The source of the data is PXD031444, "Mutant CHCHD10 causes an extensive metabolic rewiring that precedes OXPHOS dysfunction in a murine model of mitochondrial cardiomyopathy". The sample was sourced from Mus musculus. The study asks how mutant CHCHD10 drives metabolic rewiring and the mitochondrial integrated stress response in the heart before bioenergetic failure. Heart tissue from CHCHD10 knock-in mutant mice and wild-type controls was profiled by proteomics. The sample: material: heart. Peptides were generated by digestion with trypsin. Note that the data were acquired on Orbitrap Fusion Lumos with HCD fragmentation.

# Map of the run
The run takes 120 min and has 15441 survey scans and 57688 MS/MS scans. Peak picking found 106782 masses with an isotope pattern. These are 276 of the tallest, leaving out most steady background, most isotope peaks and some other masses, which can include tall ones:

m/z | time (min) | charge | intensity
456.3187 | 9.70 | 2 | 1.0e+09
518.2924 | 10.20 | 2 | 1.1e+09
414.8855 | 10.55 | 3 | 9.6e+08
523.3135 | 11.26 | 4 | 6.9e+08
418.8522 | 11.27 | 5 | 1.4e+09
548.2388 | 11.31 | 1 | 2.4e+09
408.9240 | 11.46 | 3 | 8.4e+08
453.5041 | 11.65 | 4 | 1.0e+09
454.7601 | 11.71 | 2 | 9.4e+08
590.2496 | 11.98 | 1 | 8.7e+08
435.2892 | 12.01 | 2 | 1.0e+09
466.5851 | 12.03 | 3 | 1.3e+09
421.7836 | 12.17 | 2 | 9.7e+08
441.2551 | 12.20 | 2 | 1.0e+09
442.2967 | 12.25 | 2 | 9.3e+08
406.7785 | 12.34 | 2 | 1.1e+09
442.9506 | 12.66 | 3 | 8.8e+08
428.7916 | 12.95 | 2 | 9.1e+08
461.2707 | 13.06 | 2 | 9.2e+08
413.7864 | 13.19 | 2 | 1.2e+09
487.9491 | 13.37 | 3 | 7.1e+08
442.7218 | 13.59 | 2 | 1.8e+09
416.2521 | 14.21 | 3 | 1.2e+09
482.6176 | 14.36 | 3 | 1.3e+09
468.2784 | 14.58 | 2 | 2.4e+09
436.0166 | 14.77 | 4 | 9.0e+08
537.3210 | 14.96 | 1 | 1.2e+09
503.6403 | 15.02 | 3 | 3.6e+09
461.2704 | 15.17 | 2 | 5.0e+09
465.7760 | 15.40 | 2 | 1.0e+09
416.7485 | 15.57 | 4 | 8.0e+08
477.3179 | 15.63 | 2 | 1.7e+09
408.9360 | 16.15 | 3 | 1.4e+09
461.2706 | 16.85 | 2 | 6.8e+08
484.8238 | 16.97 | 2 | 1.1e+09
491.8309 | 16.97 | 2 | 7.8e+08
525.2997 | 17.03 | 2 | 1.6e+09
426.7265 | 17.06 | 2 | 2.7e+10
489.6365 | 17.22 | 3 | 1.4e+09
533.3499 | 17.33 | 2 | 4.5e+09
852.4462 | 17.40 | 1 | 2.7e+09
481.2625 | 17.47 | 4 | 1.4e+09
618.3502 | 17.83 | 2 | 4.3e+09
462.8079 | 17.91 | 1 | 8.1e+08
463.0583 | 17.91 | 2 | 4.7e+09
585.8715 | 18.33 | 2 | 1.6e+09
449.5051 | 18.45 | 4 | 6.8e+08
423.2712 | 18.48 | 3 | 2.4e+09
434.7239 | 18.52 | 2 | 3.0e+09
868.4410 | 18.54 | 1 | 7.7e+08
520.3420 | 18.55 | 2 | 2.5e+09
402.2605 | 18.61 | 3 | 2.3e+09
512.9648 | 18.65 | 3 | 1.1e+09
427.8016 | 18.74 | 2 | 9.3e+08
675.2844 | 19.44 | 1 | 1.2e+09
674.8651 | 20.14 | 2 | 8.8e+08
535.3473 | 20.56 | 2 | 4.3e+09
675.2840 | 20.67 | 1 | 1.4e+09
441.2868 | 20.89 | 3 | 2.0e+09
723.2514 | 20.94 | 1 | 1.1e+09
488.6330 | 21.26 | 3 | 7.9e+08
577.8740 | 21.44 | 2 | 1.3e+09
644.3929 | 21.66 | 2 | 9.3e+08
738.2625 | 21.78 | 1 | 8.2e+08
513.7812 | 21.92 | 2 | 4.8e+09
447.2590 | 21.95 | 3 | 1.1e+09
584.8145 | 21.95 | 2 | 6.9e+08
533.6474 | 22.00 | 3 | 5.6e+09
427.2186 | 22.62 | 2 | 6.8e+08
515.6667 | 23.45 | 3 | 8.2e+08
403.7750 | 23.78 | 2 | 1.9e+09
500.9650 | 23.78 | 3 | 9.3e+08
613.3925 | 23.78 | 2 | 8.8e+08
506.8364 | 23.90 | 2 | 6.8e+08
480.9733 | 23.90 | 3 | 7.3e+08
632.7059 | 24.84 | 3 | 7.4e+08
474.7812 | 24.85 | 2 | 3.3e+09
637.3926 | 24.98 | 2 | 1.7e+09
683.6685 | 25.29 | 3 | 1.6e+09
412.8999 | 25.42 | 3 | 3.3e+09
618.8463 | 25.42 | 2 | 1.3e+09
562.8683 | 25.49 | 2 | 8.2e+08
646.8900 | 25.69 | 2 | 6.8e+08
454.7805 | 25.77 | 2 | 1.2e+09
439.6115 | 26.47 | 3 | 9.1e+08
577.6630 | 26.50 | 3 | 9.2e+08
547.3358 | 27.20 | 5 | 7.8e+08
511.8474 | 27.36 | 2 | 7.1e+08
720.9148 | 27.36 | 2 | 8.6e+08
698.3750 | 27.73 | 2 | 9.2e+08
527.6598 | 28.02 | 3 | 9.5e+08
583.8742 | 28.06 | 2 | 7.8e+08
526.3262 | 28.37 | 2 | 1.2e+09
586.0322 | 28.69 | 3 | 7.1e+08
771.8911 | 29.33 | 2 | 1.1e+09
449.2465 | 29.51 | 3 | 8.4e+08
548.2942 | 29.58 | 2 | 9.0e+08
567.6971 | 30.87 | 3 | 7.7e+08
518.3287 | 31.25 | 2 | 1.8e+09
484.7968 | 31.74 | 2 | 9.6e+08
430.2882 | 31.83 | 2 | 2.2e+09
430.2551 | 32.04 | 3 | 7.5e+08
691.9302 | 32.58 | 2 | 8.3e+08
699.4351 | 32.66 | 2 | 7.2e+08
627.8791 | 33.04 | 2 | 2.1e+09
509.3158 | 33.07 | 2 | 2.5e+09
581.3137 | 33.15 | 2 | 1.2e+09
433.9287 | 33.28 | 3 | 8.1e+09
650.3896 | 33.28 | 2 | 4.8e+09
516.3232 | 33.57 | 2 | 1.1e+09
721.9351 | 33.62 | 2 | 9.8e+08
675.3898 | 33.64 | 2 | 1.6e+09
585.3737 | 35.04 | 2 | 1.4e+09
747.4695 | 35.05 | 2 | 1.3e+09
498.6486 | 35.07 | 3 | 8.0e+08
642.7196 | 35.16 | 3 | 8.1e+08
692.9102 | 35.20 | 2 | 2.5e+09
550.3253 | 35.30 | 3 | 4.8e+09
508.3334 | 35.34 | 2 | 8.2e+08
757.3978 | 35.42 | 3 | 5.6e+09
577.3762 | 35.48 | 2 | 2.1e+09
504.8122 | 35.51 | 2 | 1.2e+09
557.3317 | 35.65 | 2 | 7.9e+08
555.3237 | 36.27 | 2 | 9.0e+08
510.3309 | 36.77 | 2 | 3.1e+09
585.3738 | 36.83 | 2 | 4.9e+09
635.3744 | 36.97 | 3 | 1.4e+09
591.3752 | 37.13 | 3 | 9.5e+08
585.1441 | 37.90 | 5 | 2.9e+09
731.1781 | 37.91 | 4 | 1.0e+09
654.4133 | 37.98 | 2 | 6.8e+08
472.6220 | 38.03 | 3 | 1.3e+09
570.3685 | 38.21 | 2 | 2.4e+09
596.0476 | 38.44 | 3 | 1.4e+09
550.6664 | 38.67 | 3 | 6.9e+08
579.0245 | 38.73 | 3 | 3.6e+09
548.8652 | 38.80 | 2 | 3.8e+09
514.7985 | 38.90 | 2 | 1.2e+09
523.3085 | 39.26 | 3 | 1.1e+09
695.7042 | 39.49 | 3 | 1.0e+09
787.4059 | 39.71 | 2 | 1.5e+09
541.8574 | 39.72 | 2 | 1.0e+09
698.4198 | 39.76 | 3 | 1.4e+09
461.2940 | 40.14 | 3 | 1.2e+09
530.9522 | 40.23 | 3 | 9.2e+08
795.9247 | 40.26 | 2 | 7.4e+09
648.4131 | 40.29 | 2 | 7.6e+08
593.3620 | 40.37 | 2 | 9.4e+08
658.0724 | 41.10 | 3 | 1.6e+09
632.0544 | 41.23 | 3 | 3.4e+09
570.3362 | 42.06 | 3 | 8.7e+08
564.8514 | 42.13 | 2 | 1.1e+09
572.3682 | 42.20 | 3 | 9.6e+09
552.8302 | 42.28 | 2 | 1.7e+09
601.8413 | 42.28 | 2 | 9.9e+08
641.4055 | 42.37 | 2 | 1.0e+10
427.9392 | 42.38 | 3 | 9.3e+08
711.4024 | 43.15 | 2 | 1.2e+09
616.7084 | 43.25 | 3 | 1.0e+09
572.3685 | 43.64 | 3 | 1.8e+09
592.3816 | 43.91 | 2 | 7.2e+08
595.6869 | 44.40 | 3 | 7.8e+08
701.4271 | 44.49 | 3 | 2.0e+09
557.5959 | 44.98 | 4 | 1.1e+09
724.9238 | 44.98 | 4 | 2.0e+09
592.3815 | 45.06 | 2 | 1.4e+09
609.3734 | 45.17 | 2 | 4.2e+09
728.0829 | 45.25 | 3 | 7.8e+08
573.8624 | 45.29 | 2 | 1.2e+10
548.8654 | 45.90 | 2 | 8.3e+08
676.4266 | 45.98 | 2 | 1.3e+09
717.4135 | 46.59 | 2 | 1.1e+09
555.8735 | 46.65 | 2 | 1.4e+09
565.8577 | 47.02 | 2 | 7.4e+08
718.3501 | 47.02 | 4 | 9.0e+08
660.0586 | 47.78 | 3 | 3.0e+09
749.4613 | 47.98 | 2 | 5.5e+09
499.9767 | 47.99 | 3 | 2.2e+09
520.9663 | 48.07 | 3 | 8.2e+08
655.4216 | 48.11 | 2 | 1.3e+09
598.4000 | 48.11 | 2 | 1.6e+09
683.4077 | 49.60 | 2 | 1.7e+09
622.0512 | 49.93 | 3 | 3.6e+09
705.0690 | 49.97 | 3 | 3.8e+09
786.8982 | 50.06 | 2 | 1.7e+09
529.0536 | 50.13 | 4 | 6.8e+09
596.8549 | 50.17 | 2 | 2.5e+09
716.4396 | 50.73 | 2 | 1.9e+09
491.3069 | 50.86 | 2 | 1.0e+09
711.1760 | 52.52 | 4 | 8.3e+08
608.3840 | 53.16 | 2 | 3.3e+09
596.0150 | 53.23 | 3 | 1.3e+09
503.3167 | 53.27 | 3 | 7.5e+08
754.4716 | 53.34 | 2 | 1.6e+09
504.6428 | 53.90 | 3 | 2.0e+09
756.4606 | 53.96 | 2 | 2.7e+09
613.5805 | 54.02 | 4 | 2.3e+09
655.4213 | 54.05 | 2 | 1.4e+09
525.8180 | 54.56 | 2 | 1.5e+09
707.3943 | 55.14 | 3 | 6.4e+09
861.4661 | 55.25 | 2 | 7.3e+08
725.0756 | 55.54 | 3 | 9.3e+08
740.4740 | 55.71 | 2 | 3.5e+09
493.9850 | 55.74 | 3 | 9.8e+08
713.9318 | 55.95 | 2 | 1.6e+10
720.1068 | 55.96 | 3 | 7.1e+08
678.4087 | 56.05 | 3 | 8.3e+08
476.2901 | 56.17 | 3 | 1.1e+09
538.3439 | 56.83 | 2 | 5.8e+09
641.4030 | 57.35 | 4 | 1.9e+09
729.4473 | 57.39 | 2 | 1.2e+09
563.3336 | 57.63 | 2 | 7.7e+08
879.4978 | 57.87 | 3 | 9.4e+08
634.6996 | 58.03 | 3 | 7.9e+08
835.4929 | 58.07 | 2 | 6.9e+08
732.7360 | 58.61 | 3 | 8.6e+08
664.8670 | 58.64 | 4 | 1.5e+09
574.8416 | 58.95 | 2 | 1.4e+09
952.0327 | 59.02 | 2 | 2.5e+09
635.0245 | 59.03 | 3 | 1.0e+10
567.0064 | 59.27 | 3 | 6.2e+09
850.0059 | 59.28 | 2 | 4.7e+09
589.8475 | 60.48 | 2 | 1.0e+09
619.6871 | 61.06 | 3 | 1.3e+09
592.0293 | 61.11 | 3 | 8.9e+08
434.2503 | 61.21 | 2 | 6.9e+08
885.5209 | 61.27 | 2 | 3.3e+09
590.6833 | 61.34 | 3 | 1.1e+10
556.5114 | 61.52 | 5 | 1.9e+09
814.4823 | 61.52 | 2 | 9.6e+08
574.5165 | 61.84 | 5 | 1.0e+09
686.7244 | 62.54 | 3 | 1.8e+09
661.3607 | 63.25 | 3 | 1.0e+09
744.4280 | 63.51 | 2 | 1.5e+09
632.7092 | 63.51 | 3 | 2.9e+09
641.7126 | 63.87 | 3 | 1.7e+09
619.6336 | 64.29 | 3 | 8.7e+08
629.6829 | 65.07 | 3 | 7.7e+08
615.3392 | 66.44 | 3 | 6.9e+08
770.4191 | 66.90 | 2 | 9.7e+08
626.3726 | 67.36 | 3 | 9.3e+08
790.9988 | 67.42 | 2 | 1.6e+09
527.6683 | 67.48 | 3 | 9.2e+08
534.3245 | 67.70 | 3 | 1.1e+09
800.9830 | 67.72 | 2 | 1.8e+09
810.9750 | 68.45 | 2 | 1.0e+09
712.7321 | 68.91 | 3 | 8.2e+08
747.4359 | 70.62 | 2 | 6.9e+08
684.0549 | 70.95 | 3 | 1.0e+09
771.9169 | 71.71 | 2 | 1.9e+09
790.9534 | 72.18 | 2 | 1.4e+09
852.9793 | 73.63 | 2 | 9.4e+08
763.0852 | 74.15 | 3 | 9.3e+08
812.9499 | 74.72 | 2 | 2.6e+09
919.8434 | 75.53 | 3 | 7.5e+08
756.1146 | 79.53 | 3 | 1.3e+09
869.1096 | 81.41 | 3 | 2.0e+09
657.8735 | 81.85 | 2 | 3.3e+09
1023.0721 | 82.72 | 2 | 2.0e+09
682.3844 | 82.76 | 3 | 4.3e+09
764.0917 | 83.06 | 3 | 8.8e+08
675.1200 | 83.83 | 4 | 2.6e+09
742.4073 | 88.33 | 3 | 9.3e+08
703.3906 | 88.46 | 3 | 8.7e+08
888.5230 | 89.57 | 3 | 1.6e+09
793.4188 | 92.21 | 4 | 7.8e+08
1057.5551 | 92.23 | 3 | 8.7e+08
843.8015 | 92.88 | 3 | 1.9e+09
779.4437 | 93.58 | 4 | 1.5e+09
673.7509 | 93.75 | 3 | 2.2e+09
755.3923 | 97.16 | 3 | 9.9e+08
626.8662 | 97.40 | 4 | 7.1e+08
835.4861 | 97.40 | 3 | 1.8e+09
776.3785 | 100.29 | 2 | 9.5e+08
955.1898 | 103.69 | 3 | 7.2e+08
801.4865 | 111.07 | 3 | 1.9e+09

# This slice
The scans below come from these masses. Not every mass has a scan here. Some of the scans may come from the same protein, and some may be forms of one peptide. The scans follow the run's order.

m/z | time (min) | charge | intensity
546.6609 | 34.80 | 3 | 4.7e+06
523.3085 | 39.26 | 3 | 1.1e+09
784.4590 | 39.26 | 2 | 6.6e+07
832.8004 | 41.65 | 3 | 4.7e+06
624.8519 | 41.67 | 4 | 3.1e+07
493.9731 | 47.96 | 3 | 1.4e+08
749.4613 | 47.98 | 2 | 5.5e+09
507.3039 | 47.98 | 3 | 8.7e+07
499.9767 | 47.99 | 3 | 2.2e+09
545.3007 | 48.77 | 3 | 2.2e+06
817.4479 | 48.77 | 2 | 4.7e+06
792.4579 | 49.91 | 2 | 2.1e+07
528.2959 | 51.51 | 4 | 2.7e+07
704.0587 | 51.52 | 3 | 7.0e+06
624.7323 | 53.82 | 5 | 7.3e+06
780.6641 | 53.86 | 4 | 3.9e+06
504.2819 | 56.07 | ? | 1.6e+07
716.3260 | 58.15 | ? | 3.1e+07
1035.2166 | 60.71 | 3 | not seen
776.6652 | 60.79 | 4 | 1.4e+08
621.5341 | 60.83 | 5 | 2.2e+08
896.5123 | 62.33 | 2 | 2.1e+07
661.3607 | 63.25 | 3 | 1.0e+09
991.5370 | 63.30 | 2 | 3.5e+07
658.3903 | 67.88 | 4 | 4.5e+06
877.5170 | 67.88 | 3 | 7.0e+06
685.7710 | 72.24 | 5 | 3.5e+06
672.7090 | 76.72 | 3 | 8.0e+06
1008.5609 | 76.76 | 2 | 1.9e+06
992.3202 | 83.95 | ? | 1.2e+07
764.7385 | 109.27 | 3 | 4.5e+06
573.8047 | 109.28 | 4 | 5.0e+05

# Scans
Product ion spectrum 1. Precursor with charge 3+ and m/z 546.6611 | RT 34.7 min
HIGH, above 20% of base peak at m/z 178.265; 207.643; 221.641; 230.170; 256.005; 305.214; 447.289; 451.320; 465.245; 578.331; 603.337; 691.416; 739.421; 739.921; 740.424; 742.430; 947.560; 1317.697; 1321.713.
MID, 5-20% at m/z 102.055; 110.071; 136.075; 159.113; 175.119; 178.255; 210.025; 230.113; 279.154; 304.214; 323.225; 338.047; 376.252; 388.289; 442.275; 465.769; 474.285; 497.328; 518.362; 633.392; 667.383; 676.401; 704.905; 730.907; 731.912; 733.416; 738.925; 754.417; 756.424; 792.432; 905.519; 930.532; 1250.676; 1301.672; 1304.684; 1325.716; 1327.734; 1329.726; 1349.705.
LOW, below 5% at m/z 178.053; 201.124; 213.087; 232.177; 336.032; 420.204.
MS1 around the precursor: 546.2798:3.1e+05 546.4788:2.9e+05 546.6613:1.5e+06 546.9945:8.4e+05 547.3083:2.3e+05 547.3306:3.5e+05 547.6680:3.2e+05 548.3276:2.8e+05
Peptide call: (tmtpro)-C(cam)IIPNERK(tmtpro), 90%
Protein: Myosin-6 (Myh6, Q02566)
Marked peaks:
102.055 imm E
304.214 y2++
305.214 whole tag
451.320 y1
465.245 b1
465.769 y5-NH3++
474.285 y5++
578.331 b2
691.416 b3
930.532 y5-NH3
947.560 y5

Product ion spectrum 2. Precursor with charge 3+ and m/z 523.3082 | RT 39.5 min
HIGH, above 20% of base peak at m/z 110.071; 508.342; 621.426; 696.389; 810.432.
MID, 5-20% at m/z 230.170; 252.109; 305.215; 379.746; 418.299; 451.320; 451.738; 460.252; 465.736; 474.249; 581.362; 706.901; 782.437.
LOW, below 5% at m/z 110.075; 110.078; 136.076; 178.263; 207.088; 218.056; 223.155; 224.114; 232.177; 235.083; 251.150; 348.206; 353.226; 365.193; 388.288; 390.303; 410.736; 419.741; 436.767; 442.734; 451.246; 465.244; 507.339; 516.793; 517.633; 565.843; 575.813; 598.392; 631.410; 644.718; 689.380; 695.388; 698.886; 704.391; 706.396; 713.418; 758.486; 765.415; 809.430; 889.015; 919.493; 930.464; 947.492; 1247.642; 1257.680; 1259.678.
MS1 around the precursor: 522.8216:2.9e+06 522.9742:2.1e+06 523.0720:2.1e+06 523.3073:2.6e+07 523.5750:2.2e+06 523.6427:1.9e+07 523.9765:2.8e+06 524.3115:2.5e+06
Peptide call: (tmtpro)-LYDNHLGK(tmtpro), 99%
Protein: Myosin-6 (Myh6, Q02566) (or a close relative)
Marked peaks:
110.071 imm H
136.076 imm Y
223.155 internal HL-CO
224.114 internal NH-CO
251.150 internal HL
252.109 internal NH
305.215 whole tag
365.193 internal NHL
379.746 y4++
390.303 a1
418.299 b1
436.767 y5++
451.320 y1
465.244 b5-H2O++
465.736 b5-NH3++
474.249 b5++
508.342 y2
517.633 p-NH3+++
575.813 y7++
581.362 b2
621.426 y3
696.389 b3
758.486 y4
782.437 a4
810.432 b4
919.493 a5
930.464 b5-NH3
947.492 b5

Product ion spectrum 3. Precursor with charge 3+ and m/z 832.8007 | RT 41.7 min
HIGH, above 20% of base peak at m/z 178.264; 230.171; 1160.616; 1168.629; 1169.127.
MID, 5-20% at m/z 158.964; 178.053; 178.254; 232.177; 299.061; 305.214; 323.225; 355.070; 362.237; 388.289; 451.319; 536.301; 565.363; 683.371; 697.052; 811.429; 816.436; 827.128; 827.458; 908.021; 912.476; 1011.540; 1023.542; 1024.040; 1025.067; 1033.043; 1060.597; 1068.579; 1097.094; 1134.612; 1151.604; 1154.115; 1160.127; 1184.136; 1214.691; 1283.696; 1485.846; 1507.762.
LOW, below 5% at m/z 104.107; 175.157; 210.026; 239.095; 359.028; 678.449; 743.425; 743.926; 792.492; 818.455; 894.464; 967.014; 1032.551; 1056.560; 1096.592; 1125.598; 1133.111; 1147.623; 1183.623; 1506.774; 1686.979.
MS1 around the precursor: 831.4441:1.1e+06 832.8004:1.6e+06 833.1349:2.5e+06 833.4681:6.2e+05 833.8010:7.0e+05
Peptide call: (tmtpro)-GSSFQTVSALHRENLNK(tmtpro), 99%
Protein: Myosin-6 (Myh6, Q02566) (or a close relative)
Marked peaks:
305.214 whole tag
362.237 b1
451.319 y1
536.301 b3
565.363 y2
678.449 y3
683.371 b4
743.425 y10++
743.926 y10++ 13C
792.492 y4
811.429 b5
827.128 p-NH3+++
827.458 p-NH3+++ 13C
894.464 b6-H2O
912.476 b6
1011.540 b7
1023.542 b16++
1024.040 b16++ 13C
1060.597 y6-NH3
1151.604 b9-H2O
1214.691 y7
1485.846 y10

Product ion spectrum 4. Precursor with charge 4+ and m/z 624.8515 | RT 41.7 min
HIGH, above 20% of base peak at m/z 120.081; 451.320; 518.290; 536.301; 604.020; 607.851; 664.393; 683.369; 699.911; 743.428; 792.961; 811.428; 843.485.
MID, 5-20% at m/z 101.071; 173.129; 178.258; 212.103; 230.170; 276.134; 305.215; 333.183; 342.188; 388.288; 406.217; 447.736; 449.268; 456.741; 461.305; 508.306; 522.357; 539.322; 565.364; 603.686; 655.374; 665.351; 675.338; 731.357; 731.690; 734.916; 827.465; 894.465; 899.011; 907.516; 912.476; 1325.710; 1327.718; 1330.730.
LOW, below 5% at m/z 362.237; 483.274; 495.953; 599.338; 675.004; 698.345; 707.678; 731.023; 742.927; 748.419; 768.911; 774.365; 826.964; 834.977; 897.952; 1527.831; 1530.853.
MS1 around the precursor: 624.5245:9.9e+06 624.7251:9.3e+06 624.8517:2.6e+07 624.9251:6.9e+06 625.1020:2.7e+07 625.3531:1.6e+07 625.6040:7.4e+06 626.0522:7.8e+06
The same neutral mass as scan 3, at another charge and at about the same time. Recurring here: scan 3's b1, b3, b4, b5, b6, y1, y2 and y10++.
Peptide call: (tmtpro)-GSSFQTVSALHRENLNK(tmtpro), 99%
Protein: Myosin-6 (Myh6, Q02566) (or a close relative)
Marked peaks:
101.071 imm Q
120.081 imm F
276.134 internal FQ
305.215 whole tag
362.237 b1
449.268 b2
451.320 y1
495.953 y10+++
508.306 a3
518.290 b3-H2O
536.301 b3
539.322 y6++
565.364 y2
599.338 y7-NH3++
607.851 y7++
655.374 a4
664.393 y8++
683.369 b4
699.911 y9++
734.916 y10-NH3++
743.428 y10++
792.961 y11++
811.428 b5
834.977 y12-NH3++
843.485 y12++
894.465 b6-H2O
907.516 y13++
912.476 b6

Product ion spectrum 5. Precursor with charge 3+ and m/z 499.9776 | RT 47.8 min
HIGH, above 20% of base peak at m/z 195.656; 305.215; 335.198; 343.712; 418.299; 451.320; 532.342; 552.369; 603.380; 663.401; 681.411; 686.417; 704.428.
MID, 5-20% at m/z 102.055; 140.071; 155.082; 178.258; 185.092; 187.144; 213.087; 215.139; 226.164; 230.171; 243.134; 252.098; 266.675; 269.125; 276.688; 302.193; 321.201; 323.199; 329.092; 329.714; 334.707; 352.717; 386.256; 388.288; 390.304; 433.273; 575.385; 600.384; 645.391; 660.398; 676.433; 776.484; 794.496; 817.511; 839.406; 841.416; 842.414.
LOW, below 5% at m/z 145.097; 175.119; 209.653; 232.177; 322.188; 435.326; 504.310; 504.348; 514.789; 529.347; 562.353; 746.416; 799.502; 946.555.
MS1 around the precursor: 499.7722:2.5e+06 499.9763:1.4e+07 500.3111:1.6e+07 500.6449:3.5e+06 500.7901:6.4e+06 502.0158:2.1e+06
Peptide call: (tmtpro)-INATLETK(tmtpro), 99%
Protein: Myosin-6 (Myh6, Q02566) (or a close relative)
Marked peaks:
102.055 imm E
187.144 internal TL-CO
215.139 internal TL
226.164 y1++
243.134 internal LE
276.688 y2++
305.215 whole tag
390.304 a1
418.299 b1
451.320 y1
504.348 a2
532.342 b2
552.369 y2
575.385 a3
603.380 b3
663.401 y3-H2O
676.433 a4
681.411 y3
686.417 b4-H2O
704.428 b4
776.484 y4-H2O
794.496 y4
799.502 b5-H2O
817.511 b5
946.555 b6

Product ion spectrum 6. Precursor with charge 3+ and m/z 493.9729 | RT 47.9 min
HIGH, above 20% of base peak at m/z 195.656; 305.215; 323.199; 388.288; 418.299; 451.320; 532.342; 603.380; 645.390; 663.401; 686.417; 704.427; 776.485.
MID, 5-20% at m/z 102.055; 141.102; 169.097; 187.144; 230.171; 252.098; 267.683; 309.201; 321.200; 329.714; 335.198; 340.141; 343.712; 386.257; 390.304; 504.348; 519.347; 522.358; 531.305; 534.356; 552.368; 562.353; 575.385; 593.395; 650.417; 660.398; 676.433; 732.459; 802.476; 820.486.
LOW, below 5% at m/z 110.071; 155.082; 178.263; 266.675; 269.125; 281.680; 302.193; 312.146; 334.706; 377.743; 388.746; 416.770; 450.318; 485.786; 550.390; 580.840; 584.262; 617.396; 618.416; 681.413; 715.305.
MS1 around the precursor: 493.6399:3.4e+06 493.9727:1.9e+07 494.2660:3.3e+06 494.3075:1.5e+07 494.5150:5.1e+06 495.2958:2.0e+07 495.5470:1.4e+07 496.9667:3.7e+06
Peptide call: not identified

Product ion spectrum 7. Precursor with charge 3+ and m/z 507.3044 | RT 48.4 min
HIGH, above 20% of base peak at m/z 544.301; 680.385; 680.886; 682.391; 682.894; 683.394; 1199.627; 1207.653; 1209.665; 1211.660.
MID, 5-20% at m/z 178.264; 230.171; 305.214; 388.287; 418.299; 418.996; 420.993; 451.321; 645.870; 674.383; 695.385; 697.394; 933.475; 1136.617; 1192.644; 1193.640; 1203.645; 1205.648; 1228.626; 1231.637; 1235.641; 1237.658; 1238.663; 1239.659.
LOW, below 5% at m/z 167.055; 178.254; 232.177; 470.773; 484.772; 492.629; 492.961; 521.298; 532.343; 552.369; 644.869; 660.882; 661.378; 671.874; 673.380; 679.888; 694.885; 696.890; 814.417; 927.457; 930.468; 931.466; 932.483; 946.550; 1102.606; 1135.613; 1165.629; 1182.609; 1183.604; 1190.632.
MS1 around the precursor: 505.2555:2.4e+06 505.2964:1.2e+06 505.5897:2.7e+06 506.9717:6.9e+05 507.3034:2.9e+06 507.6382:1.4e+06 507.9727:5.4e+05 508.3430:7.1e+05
Peptide call: unidentified

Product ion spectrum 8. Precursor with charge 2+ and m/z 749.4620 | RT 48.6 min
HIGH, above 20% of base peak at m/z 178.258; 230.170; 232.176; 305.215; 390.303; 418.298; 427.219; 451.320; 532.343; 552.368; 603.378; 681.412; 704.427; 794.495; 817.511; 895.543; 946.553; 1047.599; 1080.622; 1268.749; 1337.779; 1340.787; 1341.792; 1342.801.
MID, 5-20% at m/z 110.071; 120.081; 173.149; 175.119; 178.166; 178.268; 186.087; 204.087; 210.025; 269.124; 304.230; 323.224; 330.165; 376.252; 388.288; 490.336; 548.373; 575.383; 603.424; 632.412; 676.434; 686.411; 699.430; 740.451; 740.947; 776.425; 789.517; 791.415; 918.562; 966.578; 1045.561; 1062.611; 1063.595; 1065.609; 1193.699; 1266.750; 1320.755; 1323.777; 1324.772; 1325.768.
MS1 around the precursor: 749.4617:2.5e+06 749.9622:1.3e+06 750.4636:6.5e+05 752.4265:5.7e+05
The same neutral mass as scan 5, at another charge. The peaks in common include scan 5's b3, b4, b5, b6, y1, y2, y3 and y4.
Peptide call: (tmtpro)-INATLETK(tmtpro), 99%
Protein: Myosin-6 (Myh6, Q02566) (or a close relative)
Marked peaks:
186.087 internal NA
305.215 whole tag
390.303 a1
418.298 b1
451.320 y1
532.343 b2
552.368 y2
575.383 a3
603.378 b3
676.434 a4
681.412 y3
686.411 b4-H2O
704.427 b4
740.451 p-H2O++
740.947 p-NH3++
789.517 a5
794.495 y4
817.511 b5
895.543 y5
918.562 a6
946.553 b6
966.578 y6
1047.599 b7
1062.611 y7-H2O
1063.595 y7-NH3
1080.622 y7

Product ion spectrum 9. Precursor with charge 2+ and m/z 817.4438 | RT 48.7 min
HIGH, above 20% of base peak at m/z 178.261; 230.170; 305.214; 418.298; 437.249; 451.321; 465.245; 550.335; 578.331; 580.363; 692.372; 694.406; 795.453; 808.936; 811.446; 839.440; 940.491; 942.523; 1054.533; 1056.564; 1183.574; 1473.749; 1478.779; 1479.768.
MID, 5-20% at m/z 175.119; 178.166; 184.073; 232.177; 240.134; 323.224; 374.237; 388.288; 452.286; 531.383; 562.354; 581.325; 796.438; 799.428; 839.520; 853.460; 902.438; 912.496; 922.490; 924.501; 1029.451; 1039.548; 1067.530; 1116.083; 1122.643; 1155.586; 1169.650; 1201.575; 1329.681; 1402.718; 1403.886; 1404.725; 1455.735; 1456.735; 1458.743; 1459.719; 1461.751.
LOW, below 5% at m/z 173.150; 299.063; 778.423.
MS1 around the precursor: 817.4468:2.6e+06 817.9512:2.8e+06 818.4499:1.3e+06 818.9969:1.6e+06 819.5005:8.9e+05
Peptide call: (tmtpro)-C(cam)INFTNEK(tmtpro), 99%
Protein: Myosin-6 (Myh6, Q02566) (or a close relative)
Marked peaks:
305.214 whole tag
437.249 a1
451.321 y1
465.245 b1
550.335 a2
562.354 y2-H2O
578.331 b2
580.363 y2
692.372 b3
694.406 y3
778.423 y4-NH3
795.453 y4
808.936 p-NH3++
811.446 a4
839.440 b4
912.496 a5
940.491 b5
942.523 y5
1039.548 y6-NH3
1054.533 b6
1056.564 y6
1155.586 a7
1169.650 y7
1183.574 b7

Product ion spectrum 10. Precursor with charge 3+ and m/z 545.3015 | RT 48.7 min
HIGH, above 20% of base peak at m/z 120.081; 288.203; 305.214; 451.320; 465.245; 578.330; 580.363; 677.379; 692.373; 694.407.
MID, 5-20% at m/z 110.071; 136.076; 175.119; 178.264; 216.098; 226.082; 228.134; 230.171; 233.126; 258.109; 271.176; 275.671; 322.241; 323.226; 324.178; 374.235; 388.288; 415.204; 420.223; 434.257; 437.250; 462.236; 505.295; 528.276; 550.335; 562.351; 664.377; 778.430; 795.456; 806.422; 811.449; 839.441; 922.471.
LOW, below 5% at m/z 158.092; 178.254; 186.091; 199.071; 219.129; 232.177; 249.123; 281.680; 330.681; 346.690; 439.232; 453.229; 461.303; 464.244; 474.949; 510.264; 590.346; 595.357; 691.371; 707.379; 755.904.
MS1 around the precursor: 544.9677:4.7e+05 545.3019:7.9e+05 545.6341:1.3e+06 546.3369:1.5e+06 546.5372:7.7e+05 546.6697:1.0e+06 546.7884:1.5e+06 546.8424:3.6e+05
Same neutral mass as scan 9, in a different charge state and at about the same time. Recurring here: scan 9's b1, b2, b3, b4, y1, y2, y3 and y4.
Peptide call: (tmtpro)-C(cam)INFTNEK(tmtpro), 99%
Protein: Myosin-6 (Myh6, Q02566) (or a close relative)
Marked peaks:
120.081 imm F
216.098 internal TN
228.134 internal IN
249.123 internal FT
281.680 y2-H2O++
305.214 whole tag
437.250 a1
451.320 y1
465.245 b1
550.335 a2
562.351 y2-H2O
578.330 b2
580.363 y2
664.377 a3
677.379 y3-NH3
692.373 b3
694.407 y3
778.430 y4-NH3
795.456 y4
811.449 a4
839.441 b4
922.471 b5-H2O

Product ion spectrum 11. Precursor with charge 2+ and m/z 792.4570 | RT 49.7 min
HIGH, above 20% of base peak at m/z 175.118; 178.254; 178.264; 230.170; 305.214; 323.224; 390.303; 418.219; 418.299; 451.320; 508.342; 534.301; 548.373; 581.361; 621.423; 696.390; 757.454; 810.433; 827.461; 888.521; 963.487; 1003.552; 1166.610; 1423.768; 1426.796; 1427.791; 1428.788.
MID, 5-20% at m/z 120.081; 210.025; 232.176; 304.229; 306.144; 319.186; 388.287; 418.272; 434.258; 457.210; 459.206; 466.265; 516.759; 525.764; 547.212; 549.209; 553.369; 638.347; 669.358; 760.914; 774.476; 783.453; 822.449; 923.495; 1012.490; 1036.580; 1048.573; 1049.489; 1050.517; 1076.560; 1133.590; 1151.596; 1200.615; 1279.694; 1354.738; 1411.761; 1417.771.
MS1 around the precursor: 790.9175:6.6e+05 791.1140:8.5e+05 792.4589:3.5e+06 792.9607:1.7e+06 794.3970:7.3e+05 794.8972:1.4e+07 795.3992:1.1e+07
Compared with scan 2, this peptide measures about 16.00 Da heavier. The peaks in common include scan 2's b1, b2, b3, b4, y1, y2 and y3. Shifted by that mass: scan 2's b5 to 963.487, y4 to 774.476.
Peptide call: (tmtpro)-LYDNH(ox)LGK(tmtpro), 90%
Protein: Myosin-6 (Myh6, Q02566) (or a close relative)
Marked peaks:
305.214 whole tag
390.303 a1
418.299 b1
451.320 y1
508.342 y2
553.369 a2
581.361 b2
621.423 y3
696.390 b3
757.454 y4-NH3
774.476 y4
783.453 p-H2O++
810.433 b4
888.521 y5
963.487 b5
1003.552 y6
1048.573 a6
1076.560 b6
1133.590 b7
1166.610 y7

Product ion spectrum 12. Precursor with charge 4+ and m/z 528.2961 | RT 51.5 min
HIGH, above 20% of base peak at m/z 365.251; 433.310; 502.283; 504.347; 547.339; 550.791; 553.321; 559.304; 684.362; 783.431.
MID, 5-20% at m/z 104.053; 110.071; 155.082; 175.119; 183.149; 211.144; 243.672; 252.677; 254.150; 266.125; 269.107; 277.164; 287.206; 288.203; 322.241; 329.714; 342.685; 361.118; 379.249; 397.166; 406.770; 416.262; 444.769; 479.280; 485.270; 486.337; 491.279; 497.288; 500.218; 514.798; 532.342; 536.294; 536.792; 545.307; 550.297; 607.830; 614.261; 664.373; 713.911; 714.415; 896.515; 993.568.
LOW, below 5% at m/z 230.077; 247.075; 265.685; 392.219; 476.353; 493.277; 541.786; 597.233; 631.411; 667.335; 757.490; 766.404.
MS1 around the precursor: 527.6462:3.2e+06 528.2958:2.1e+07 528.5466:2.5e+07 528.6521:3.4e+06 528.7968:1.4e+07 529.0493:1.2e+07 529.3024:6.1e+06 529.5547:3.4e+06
Peptide call: (tmtpro)-KAPGVMDNPLVMHQLR, 99%
Protein: Myosin-6 (Myh6, Q02566)
Marked peaks:
104.053 imm M
110.071 imm H
155.082 internal PG
175.119 y1
183.149 internal PL-CO
211.144 internal PL
230.077 internal DN
243.672 b2-H2O++
247.075 internal MD
252.677 b2++
254.150 internal PGV
266.125 internal HQ
269.107 internal MH
277.164 y4++
288.203 y2
329.714 b4++
342.685 y5++
361.118 internal MDN
379.249 b5++
392.219 y6++
397.166 internal MHQ
416.262 y3
433.310 b1
444.769 b6++
476.353 a2
486.337 b2-H2O
493.277 b7-H2O++
497.288 y8++
500.218 internal PGVMD
502.283 b7++
504.347 b2
536.294 y4-NH3
550.297 b8-H2O++
550.791 b8-NH3++
553.321 y4
559.304 b8++
607.830 b9++
614.261 internal PGVMDN
664.373 b10++
667.335 y5-NH3
684.362 y5
713.911 b11++
714.415 b11++ 13C
757.490 b5
766.404 y6-NH3
783.431 y6
896.515 y7
993.568 y8

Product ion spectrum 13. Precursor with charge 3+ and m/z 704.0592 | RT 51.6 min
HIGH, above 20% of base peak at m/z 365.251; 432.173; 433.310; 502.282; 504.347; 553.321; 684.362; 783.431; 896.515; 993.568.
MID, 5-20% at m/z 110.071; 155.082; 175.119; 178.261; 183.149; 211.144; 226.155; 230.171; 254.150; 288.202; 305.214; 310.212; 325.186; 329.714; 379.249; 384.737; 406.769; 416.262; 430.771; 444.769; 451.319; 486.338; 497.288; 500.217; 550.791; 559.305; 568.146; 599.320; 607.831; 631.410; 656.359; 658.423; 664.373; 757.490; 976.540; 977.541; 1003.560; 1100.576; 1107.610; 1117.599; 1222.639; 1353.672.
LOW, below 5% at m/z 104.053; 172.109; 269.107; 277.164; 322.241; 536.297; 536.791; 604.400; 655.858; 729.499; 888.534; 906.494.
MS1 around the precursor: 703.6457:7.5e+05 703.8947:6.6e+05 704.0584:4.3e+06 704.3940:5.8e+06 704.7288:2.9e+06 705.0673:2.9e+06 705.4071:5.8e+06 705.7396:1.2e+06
Same neutral mass as scan 12, at another charge and at about the same time. Recurring here: that scan's y3, y4, y4++, y5, y6, y7, y8 and y8++.
Peptide call: (tmtpro)-KAPGVMDNPLVMHQLR, 98%
Protein: Myosin-6 (Myh6, Q02566)
Marked peaks:
104.053 imm M
110.071 imm H
155.082 internal PG
175.119 y1
183.149 internal PL-CO
211.144 internal PL
254.150 internal PGV
269.107 internal MH
277.164 y4++
288.202 y2
305.214 whole tag
310.212 internal PLV
325.186 internal NPL
329.714 b4++
379.249 b5++
416.262 y3
433.310 b1
444.769 b6++
486.338 b2-H2O
497.288 y8++
500.217 internal PGVMD
502.282 b7++
504.347 b2
536.297 y4-NH3
550.791 b8-NH3++
553.321 y4
559.305 b8++
599.320 b9-NH3++
607.831 b9++
655.858 b10-NH3++
656.359 b10-NH3++ 13C
658.423 b4
664.373 b10++
684.362 y5
729.499 a5
757.490 b5
783.431 y6
888.534 b6
896.515 y7
976.540 y8-NH3
993.568 y8
1003.560 b7
1100.576 b8-NH3
1107.610 y9
1117.599 b8
1222.639 y10
1353.672 y11

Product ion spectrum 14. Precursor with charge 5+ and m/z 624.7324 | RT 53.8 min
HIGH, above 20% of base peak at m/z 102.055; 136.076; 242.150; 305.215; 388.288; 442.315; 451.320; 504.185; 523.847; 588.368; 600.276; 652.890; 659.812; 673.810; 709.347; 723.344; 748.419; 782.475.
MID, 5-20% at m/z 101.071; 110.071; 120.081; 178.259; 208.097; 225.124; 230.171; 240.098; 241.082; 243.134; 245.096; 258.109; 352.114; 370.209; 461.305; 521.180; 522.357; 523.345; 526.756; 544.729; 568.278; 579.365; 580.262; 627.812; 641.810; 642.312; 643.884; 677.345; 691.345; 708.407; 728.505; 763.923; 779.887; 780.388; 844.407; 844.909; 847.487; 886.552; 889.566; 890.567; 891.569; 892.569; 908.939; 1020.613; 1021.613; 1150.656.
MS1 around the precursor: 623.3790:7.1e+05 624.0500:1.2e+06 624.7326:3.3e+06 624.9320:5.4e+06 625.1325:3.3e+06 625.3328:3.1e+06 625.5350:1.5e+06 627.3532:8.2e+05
Peptide call: LQQFFNHHM(ox)FVLEQEEYK(tmtpro)K(tmtpro), 90%
Protein: Myosin-6 (Myh6, Q02566) (or a close relative)
Marked peaks:
101.071 imm Q
102.055 imm E
110.071 imm H
120.081 imm F
136.076 imm Y
225.124 b2-NH3
240.098 internal EQ-H2O
242.150 b2
243.134 internal LE
258.109 internal EQ
305.215 whole tag
370.209 b3
442.315 y2++
451.320 y1
523.847 y3++
526.756 b8++
579.365 y4-H2O++
588.368 y4++
600.276 b9++
643.884 y5-H2O++
652.890 y5++
673.810 b10++
708.407 y6-NH3++
723.344 b11++
779.887 b12++
780.388 b12++ 13C
844.407 b13++
844.909 b13++ 13C

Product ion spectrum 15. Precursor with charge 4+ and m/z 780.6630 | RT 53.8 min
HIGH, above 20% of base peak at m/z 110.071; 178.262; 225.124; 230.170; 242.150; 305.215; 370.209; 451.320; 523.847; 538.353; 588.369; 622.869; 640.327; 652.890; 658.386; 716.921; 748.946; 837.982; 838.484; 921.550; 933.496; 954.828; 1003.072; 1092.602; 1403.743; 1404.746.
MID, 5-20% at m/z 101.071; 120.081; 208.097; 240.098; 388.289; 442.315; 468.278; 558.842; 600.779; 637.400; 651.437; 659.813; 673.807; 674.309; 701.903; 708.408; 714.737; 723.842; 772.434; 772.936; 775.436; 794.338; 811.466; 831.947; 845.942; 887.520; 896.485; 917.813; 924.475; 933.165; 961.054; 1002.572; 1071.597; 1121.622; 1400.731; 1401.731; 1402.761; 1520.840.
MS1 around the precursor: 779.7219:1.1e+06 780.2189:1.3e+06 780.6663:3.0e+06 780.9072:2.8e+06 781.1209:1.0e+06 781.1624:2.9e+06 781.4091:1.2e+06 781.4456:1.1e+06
The same neutral mass as scan 14, at another charge and at about the same time. Shared peaks include scan 14's b2, b3, b10++, y1, y2++, y3++, y4++ and y5++.
Peptide call: LQQFFNHHM(ox)FVLEQEEYK(tmtpro)K(tmtpro), 65% or LQQFFNH(ox)HMFVLEQEEYK(tmtpro)K(tmtpro), 15% or LQQFFNHH(ox)MFVLEQEEYK(tmtpro)K(tmtpro), 15%
The peaks do not settle the modification site.
Protein: Myosin-6 (Myh6, Q02566) (or a close relative)
Marked peaks, taking the likeliest candidate:
101.071 imm Q
110.071 imm H
120.081 imm F
225.124 b2-NH3
242.150 b2
305.215 whole tag
370.209 b3
442.315 y2++
451.320 y1
523.847 y3++
588.369 y4++
652.890 y5++
673.807 b10++
674.309 b10++ 13C
708.408 y6-NH3++
716.921 y6++
772.434 y7-H2O++
772.936 y7-H2O++ 13C
837.982 y8++
838.484 y8++ 13C
887.520 y9++
961.054 y10++

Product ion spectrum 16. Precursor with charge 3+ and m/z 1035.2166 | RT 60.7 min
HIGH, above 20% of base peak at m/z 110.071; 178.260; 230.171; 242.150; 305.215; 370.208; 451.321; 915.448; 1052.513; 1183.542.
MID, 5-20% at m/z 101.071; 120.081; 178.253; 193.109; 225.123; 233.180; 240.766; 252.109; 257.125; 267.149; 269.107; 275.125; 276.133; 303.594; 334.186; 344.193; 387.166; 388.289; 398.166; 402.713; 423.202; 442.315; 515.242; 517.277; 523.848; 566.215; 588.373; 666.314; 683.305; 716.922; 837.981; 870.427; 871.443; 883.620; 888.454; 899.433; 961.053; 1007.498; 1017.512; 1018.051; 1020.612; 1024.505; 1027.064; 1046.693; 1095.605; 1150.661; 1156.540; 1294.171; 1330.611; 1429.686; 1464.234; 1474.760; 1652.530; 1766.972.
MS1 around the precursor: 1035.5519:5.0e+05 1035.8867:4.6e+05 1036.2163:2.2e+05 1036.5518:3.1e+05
Against scan 14, this peptide measures about 16.00 Da lighter. The peaks in common include scan 14's b2, b3, y1, y2++, y3++ and y4++.
Peptide call: LQQFFNHHMFVLEQEEYK(tmtpro)K(tmtpro), 99%
Protein: Myosin-6 (Myh6, Q02566) (or a close relative)
Marked peaks:
101.071 imm Q
110.071 imm H
120.081 imm F
225.123 b2-NH3
242.150 b2
252.109 internal NH
257.125 internal QQ
269.107 internal HM
275.125 internal HH
276.133 internal QF
305.215 whole tag
370.208 b3
423.202 internal QFF
442.315 y2++
451.321 y1
515.242 internal HMFV
517.277 b4
523.848 y3++
588.373 y4++
716.922 y6++
837.981 y8++
883.620 y2
915.448 b7
961.053 y10++
1018.051 y11-NH3++
1046.693 y3
1052.513 b8
1183.542 b9
1330.611 b10
1429.686 b11

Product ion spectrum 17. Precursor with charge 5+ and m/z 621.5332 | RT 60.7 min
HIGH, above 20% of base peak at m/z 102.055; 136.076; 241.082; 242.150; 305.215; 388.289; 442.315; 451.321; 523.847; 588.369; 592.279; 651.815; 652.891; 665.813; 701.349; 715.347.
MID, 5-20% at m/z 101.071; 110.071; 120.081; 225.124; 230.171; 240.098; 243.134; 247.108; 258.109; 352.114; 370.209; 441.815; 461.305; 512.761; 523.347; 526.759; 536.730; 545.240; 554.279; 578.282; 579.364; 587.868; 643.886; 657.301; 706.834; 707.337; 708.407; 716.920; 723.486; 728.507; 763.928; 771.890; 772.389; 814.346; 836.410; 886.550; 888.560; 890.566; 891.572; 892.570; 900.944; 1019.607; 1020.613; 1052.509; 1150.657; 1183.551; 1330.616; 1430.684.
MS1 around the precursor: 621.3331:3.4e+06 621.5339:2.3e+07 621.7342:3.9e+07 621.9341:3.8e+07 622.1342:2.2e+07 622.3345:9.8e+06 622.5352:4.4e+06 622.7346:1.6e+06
The same neutral mass as scan 16, at another charge and at about the same time. Recurring here: scan 16's b8, b9, b10, y1, y2++, y3++, y4++ and y6++.
Peptide call: LQQFFNHHMFVLEQEEYK(tmtpro)K(tmtpro), 99%
Protein: Myosin-6 (Myh6, Q02566) (or a close relative)
Marked peaks:
101.071 imm Q
102.055 imm E
110.071 imm H
120.081 imm F
136.076 imm Y
225.124 b2-NH3
240.098 internal EQ-H2O
242.150 b2
243.134 internal LE
258.109 internal EQ
305.215 whole tag
370.209 b3
442.315 y2++
451.321 y1
523.847 y3++
526.759 b8++
579.364 y4-H2O++
588.369 y4++
592.279 b9++
643.886 y5-H2O++
652.891 y5++
657.301 b10-NH3++
665.813 b10++
706.834 b11-NH3++
707.337 b11-NH3++ 13C
708.407 y6-NH3++
715.347 b11++
716.920 y6++
771.890 b12++
772.389 b12++ 13C
836.410 b13++
1052.509 b8
1183.551 b9
1330.616 b10

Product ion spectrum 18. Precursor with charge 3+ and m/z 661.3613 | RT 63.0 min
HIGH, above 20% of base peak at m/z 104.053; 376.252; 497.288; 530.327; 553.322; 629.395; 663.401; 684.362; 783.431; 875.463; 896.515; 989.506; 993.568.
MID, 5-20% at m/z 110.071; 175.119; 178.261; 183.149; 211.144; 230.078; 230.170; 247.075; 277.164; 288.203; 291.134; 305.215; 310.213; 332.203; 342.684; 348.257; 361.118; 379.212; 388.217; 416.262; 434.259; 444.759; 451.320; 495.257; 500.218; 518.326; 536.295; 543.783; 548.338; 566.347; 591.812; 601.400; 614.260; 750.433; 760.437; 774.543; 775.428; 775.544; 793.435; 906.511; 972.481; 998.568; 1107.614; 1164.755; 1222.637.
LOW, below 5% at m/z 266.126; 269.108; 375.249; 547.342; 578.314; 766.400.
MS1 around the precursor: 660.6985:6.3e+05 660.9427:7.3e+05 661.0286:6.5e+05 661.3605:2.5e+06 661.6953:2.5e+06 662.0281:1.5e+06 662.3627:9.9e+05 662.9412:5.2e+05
Compared with scan 12, the neutral mass is about 128.09 Da lighter. The peaks in common include scan 12's y4, y4++, y5, y5++, y6, y7, y8 and y8++. Moved by the same mass: that scan's b2 to 376.252 (b1 here), b5 to 629.395 (b4 here).
Peptide call: (tmtpro)-APGVMDNPLVMHQLR, 99%
Protein: Myosin-6 (Myh6, Q02566)
Marked peaks:
104.053 imm M
110.071 imm H
175.119 y1
183.149 internal PL-CO
211.144 internal PL
230.078 internal DN
247.075 internal MD
266.126 internal HQ
269.108 internal MH
277.164 y4++
288.203 y2
305.215 whole tag
310.213 internal PLV
342.684 y5++
348.257 a1
361.118 internal MDN
376.252 b1
379.212 internal HQL
416.262 y3
497.288 y8++
500.218 internal PGVMD
530.327 b3
536.295 y4-NH3
553.322 y4
578.314 internal PLVMH
601.400 a4
614.260 internal PGVMDN
629.395 b4
684.362 y5
760.437 b5
766.400 y6-NH3
783.431 y6
875.463 b6
896.515 y7
972.481 b7-NH3
989.506 b7
993.568 y8
1107.614 y9
1222.637 y10

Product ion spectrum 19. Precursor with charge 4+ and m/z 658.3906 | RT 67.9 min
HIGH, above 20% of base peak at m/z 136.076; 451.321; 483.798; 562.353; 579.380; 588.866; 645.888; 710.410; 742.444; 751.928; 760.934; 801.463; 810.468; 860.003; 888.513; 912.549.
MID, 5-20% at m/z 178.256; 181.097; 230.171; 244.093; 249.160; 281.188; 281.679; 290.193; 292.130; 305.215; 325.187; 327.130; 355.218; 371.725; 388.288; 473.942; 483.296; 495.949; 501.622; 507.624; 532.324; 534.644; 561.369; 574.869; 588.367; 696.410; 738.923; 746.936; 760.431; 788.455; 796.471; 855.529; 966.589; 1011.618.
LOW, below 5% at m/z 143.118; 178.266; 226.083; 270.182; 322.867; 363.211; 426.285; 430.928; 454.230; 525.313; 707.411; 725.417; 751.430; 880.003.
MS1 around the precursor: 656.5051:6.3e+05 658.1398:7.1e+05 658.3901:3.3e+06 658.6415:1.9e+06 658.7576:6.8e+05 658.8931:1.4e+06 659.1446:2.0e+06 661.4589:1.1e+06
Peptide call: (tmtpro)-NK(tmtpro)DPLNETVVGLYQK(tmtpro), 99%
Protein: Myosin-6 (Myh6, Q02566) (or a close relative)
Marked peaks:
136.076 imm Y
226.083 internal NE-H2O
244.093 internal NE
270.182 internal VGL
281.679 y2-NH3++
290.193 y2++
292.130 internal YQ
305.215 whole tag
325.187 internal PLN
363.211 y3-NH3++
371.725 y3++
426.285 b2++
451.321 y1
454.230 internal PLNE
483.798 b3++
532.324 b4++
561.369 y2-H2O
562.353 y2-NH3
579.380 y2
588.866 b5++
645.888 b6++
710.410 b7++
725.417 y3-NH3
742.444 y3
751.928 b8-H2O++
760.934 b8++
801.463 b9-H2O++
810.468 b9++
855.529 y4
860.003 b10++
880.003 b11-NH3++
888.513 b11++
912.549 y5
966.589 b3
1011.618 y6

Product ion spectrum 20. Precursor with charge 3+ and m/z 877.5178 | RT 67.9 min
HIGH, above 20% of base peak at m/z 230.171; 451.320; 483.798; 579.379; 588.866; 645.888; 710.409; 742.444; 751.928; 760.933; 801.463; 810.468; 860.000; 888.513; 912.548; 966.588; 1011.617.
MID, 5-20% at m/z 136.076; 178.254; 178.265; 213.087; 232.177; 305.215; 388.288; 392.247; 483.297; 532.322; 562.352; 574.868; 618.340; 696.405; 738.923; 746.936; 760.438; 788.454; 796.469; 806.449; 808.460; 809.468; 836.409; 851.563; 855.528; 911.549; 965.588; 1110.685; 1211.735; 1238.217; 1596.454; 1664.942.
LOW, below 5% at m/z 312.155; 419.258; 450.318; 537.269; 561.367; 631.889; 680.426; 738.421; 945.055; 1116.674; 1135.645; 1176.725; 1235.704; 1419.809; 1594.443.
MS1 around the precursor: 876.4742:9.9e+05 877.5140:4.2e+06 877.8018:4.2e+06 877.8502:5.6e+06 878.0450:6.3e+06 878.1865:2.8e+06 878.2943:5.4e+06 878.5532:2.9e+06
Same neutral mass as scan 19, at another charge and at about the same time. Recurring here: that scan's b10++, b11++, y1, y2, y3, y4, y5 and y6.
Peptide call: (tmtpro)-NK(tmtpro)DPLNETVVGLYQK(tmtpro), 99%
Protein: Myosin-6 (Myh6, Q02566) (or a close relative)
Marked peaks:
136.076 imm Y
213.087 internal DP
305.215 whole tag
419.258 b1
451.320 y1
483.798 b3++
532.322 b4++
561.367 y2-H2O
562.352 y2-NH3
579.379 y2
588.866 b5++
645.888 b6++
710.409 b7++
742.444 y3
751.928 b8-H2O++
760.933 b8++
801.463 b9-H2O++
810.468 b9++
851.563 b2
855.528 y4
860.000 b10++
888.513 b11++
912.548 y5
945.055 b12++
966.588 b3
1011.617 y6
1110.685 y7
1176.725 b5
1211.735 y8
1419.809 b7

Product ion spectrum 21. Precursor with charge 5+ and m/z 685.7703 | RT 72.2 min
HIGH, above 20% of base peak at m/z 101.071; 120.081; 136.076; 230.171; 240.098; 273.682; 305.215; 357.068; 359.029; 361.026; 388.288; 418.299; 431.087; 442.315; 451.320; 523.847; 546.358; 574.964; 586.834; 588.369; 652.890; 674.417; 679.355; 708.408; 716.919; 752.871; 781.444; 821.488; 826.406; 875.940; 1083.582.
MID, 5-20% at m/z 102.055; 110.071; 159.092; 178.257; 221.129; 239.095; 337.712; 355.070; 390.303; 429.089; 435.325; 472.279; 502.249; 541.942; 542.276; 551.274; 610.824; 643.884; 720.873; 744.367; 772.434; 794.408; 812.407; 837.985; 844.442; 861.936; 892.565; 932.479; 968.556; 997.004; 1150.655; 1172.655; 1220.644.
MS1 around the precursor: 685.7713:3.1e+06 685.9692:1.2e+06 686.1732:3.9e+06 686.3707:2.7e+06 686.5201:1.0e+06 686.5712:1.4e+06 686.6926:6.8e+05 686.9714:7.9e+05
Against scan 14, this peptide measures about 305.19 Da heavier. Recurring here: that scan's y1, y2++, y3++, y4++ and y5++. Moved by the same mass, divided by the ion's charge: that scan's b8++ to 679.355, b9++ to 752.871, b10++ to 826.406, b11++ to 875.940, b12++ to 932.479.
Peptide call: (tmtpro)-LQQFFN(deam)HHM(ox)FVLEQEEYK(tmtpro)K(tmtpro), 98%
Protein: Myosin-6 (Myh6, Q02566) (or a close relative)
Marked peaks:
101.071 imm Q
102.055 imm E
110.071 imm H
120.081 imm F
136.076 imm Y
305.215 whole tag
390.303 a1
418.299 b1
442.315 y2++
451.320 y1
502.249 b9+++
523.847 y3++
546.358 b2
551.274 b10+++
588.369 y4++
610.824 b7++
643.884 y5-H2O++
652.890 y5++
674.417 b3
679.355 b8++
708.408 y6-NH3++
716.919 y6++
752.871 b9++
772.434 y7-H2O++
781.444 y7++
821.488 b4
826.406 b10++
837.985 y8++
875.940 b11++
932.479 b12++
968.556 b5
997.004 b13++
1083.582 b6
1220.644 b7

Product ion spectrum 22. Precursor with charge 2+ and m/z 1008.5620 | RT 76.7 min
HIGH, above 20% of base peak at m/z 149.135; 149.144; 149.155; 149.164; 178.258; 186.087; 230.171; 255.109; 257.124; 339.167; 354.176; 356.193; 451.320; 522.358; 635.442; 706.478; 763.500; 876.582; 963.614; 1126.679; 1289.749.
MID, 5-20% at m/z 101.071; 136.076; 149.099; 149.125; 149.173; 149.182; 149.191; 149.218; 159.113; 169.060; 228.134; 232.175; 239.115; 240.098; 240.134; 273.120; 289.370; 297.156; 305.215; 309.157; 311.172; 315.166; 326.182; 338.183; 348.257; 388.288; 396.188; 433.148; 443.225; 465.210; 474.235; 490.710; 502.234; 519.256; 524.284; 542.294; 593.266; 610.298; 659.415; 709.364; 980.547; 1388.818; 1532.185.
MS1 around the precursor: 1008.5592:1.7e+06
Peptide call: GQSVQQVYYSIGALAK(tmtpro), 99%
Protein: Myosin-6 (Myh6, Q02566)
Marked peaks:
101.071 imm Q
136.076 imm Y
169.060 b2-NH3
186.087 b2
228.134 internal VQ
255.109 b3-H2O
257.124 internal QQ
273.120 b3
297.156 internal QSV-H2O
305.215 whole tag
315.166 internal QSV
354.176 b4-H2O
356.193 internal VQQ
443.225 internal QSVQ
451.320 y1
519.256 internal QQVY
522.358 y2
610.298 b6-H2O
635.442 y3
706.478 y4
709.364 b7-H2O
763.500 y5
876.582 y6
963.614 y7
1126.679 y8
1289.749 y9
1388.818 y10

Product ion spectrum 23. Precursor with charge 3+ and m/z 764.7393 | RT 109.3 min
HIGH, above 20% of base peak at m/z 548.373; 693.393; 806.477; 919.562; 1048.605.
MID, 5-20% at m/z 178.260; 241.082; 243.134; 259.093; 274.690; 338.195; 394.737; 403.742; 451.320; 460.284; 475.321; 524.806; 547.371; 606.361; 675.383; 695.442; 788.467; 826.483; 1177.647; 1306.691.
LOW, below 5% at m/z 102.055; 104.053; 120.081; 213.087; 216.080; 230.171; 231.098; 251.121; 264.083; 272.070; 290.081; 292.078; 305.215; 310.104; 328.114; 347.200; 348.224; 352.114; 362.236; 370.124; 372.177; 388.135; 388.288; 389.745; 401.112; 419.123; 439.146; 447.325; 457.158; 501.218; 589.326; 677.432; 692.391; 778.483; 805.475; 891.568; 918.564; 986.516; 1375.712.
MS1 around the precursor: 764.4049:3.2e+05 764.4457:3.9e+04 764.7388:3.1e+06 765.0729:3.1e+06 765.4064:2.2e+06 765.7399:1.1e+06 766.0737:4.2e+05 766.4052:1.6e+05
Peptide call: (tmtpro)-GIMSILEEEC(cam)MFPK(tmtpro), 99%
Protein: Myosin-6 (Myh6, Q02566) (or a close relative)
Marked peaks:
102.055 imm E
104.053 imm M
120.081 imm F
231.098 internal EE-CO
241.082 internal EE-H2O
243.134 internal LE
259.093 internal EE
264.083 internal C(cam)M-CO
272.070 internal EC(cam)-H2O
274.690 y2++
290.081 internal EC(cam)
292.078 internal C(cam)M
305.215 whole tag
348.224 y3++
362.236 b1
370.124 internal EEE-H2O
372.177 internal LEE
388.135 internal EEE
401.112 internal EEC(cam)-H2O
419.123 internal EEC(cam)
439.146 internal C(cam)MF
447.325 a2
451.320 y1
475.321 b2
501.218 internal LEEE
548.373 y2
606.361 b3
675.383 b4-H2O
677.432 y3-H2O
693.393 b4
695.442 y3
778.483 a5
788.467 b5-H2O
806.477 b5
826.483 y4
891.568 a6
919.562 b6
986.516 y5
1048.605 b7
1177.647 b8
1306.691 b9

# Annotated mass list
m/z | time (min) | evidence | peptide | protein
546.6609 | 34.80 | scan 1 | (tmtpro)-C(cam)IIPNERK(tmtpro) | Myh6
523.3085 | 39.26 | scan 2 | (tmtpro)-LYDNHLGK(tmtpro) | Myh6 (or a close relative)
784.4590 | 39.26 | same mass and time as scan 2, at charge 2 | (tmtpro)-LYDNHLGK(tmtpro) | Myh6 (or a close relative)
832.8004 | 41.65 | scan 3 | (tmtpro)-GSSFQTVSALHRENLNK(tmtpro) | Myh6 (or a close relative)
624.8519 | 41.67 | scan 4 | (tmtpro)-GSSFQTVSALHRENLNK(tmtpro) | Myh6 (or a close relative)
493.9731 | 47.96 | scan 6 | not assigned | -
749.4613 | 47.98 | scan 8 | (tmtpro)-INATLETK(tmtpro) | Myh6 (or a close relative)
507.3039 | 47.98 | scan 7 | not assigned | -
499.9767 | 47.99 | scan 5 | (tmtpro)-INATLETK(tmtpro) | Myh6 (or a close relative)
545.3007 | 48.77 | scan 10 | (tmtpro)-C(cam)INFTNEK(tmtpro) | Myh6 (or a close relative)
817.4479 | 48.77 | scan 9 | (tmtpro)-C(cam)INFTNEK(tmtpro) | Myh6 (or a close relative)
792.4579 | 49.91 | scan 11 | (tmtpro)-LYDNH(ox)LGK(tmtpro) | Myh6 (or a close relative)
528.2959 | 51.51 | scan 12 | (tmtpro)-KAPGVMDNPLVMHQLR | Myh6
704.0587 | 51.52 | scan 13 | (tmtpro)-KAPGVMDNPLVMHQLR | Myh6
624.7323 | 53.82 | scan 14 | LQQFFNHHM(ox)FVLEQEEYK(tmtpro)K(tmtpro) | Myh6 (or a close relative)
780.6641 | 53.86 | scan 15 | LQQFFNHHM(ox)FVLEQEEYK(tmtpro)K(tmtpro) (site uncertain) | Myh6 (or a close relative)
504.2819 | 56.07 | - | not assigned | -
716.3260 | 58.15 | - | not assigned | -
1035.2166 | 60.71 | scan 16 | LQQFFNHHMFVLEQEEYK(tmtpro)K(tmtpro) | Myh6 (or a close relative)
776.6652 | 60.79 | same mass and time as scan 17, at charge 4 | LQQFFNHHMFVLEQEEYK(tmtpro)K(tmtpro) | Myh6 (or a close relative)
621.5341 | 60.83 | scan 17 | LQQFFNHHMFVLEQEEYK(tmtpro)K(tmtpro) | Myh6 (or a close relative)
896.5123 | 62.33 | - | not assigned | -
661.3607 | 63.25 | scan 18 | (tmtpro)-APGVMDNPLVMHQLR | Myh6
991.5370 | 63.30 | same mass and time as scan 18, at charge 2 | (tmtpro)-APGVMDNPLVMHQLR | Myh6
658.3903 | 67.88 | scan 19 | (tmtpro)-NK(tmtpro)DPLNETVVGLYQK(tmtpro) | Myh6 (or a close relative)
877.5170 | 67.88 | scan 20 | (tmtpro)-NK(tmtpro)DPLNETVVGLYQK(tmtpro) | Myh6 (or a close relative)
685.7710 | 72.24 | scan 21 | (tmtpro)-LQQFFN(deam)HHM(ox)FVLEQEEYK(tmtpro)K(tmtpro) | Myh6 (or a close relative)
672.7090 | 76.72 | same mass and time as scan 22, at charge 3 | GQSVQQVYYSIGALAK(tmtpro) | Myh6
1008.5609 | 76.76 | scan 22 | GQSVQQVYYSIGALAK(tmtpro) | Myh6
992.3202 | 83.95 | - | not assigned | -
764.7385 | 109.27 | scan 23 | (tmtpro)-GIMSILEEEC(cam)MFPK(tmtpro) | Myh6 (or a close relative)
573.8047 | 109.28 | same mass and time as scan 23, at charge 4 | (tmtpro)-GIMSILEEEC(cam)MFPK(tmtpro) | Myh6 (or a close relative)

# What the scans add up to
- Scans 1, 2, 3, 4, 5, 8, 9, 10, 11, 12, 13, 14, 15, 16, 17, 18, 19, 20, 21, 22 and 23: 11 peptides of Myosin-6 (Myh6, Q02566). These scans cover residues 415-430, 444-451, 478-504, 530-543, 553-560, 598-612, 643-659 and 674-696 of its 1938 residues. 7 of the peptides could also come from a close relative.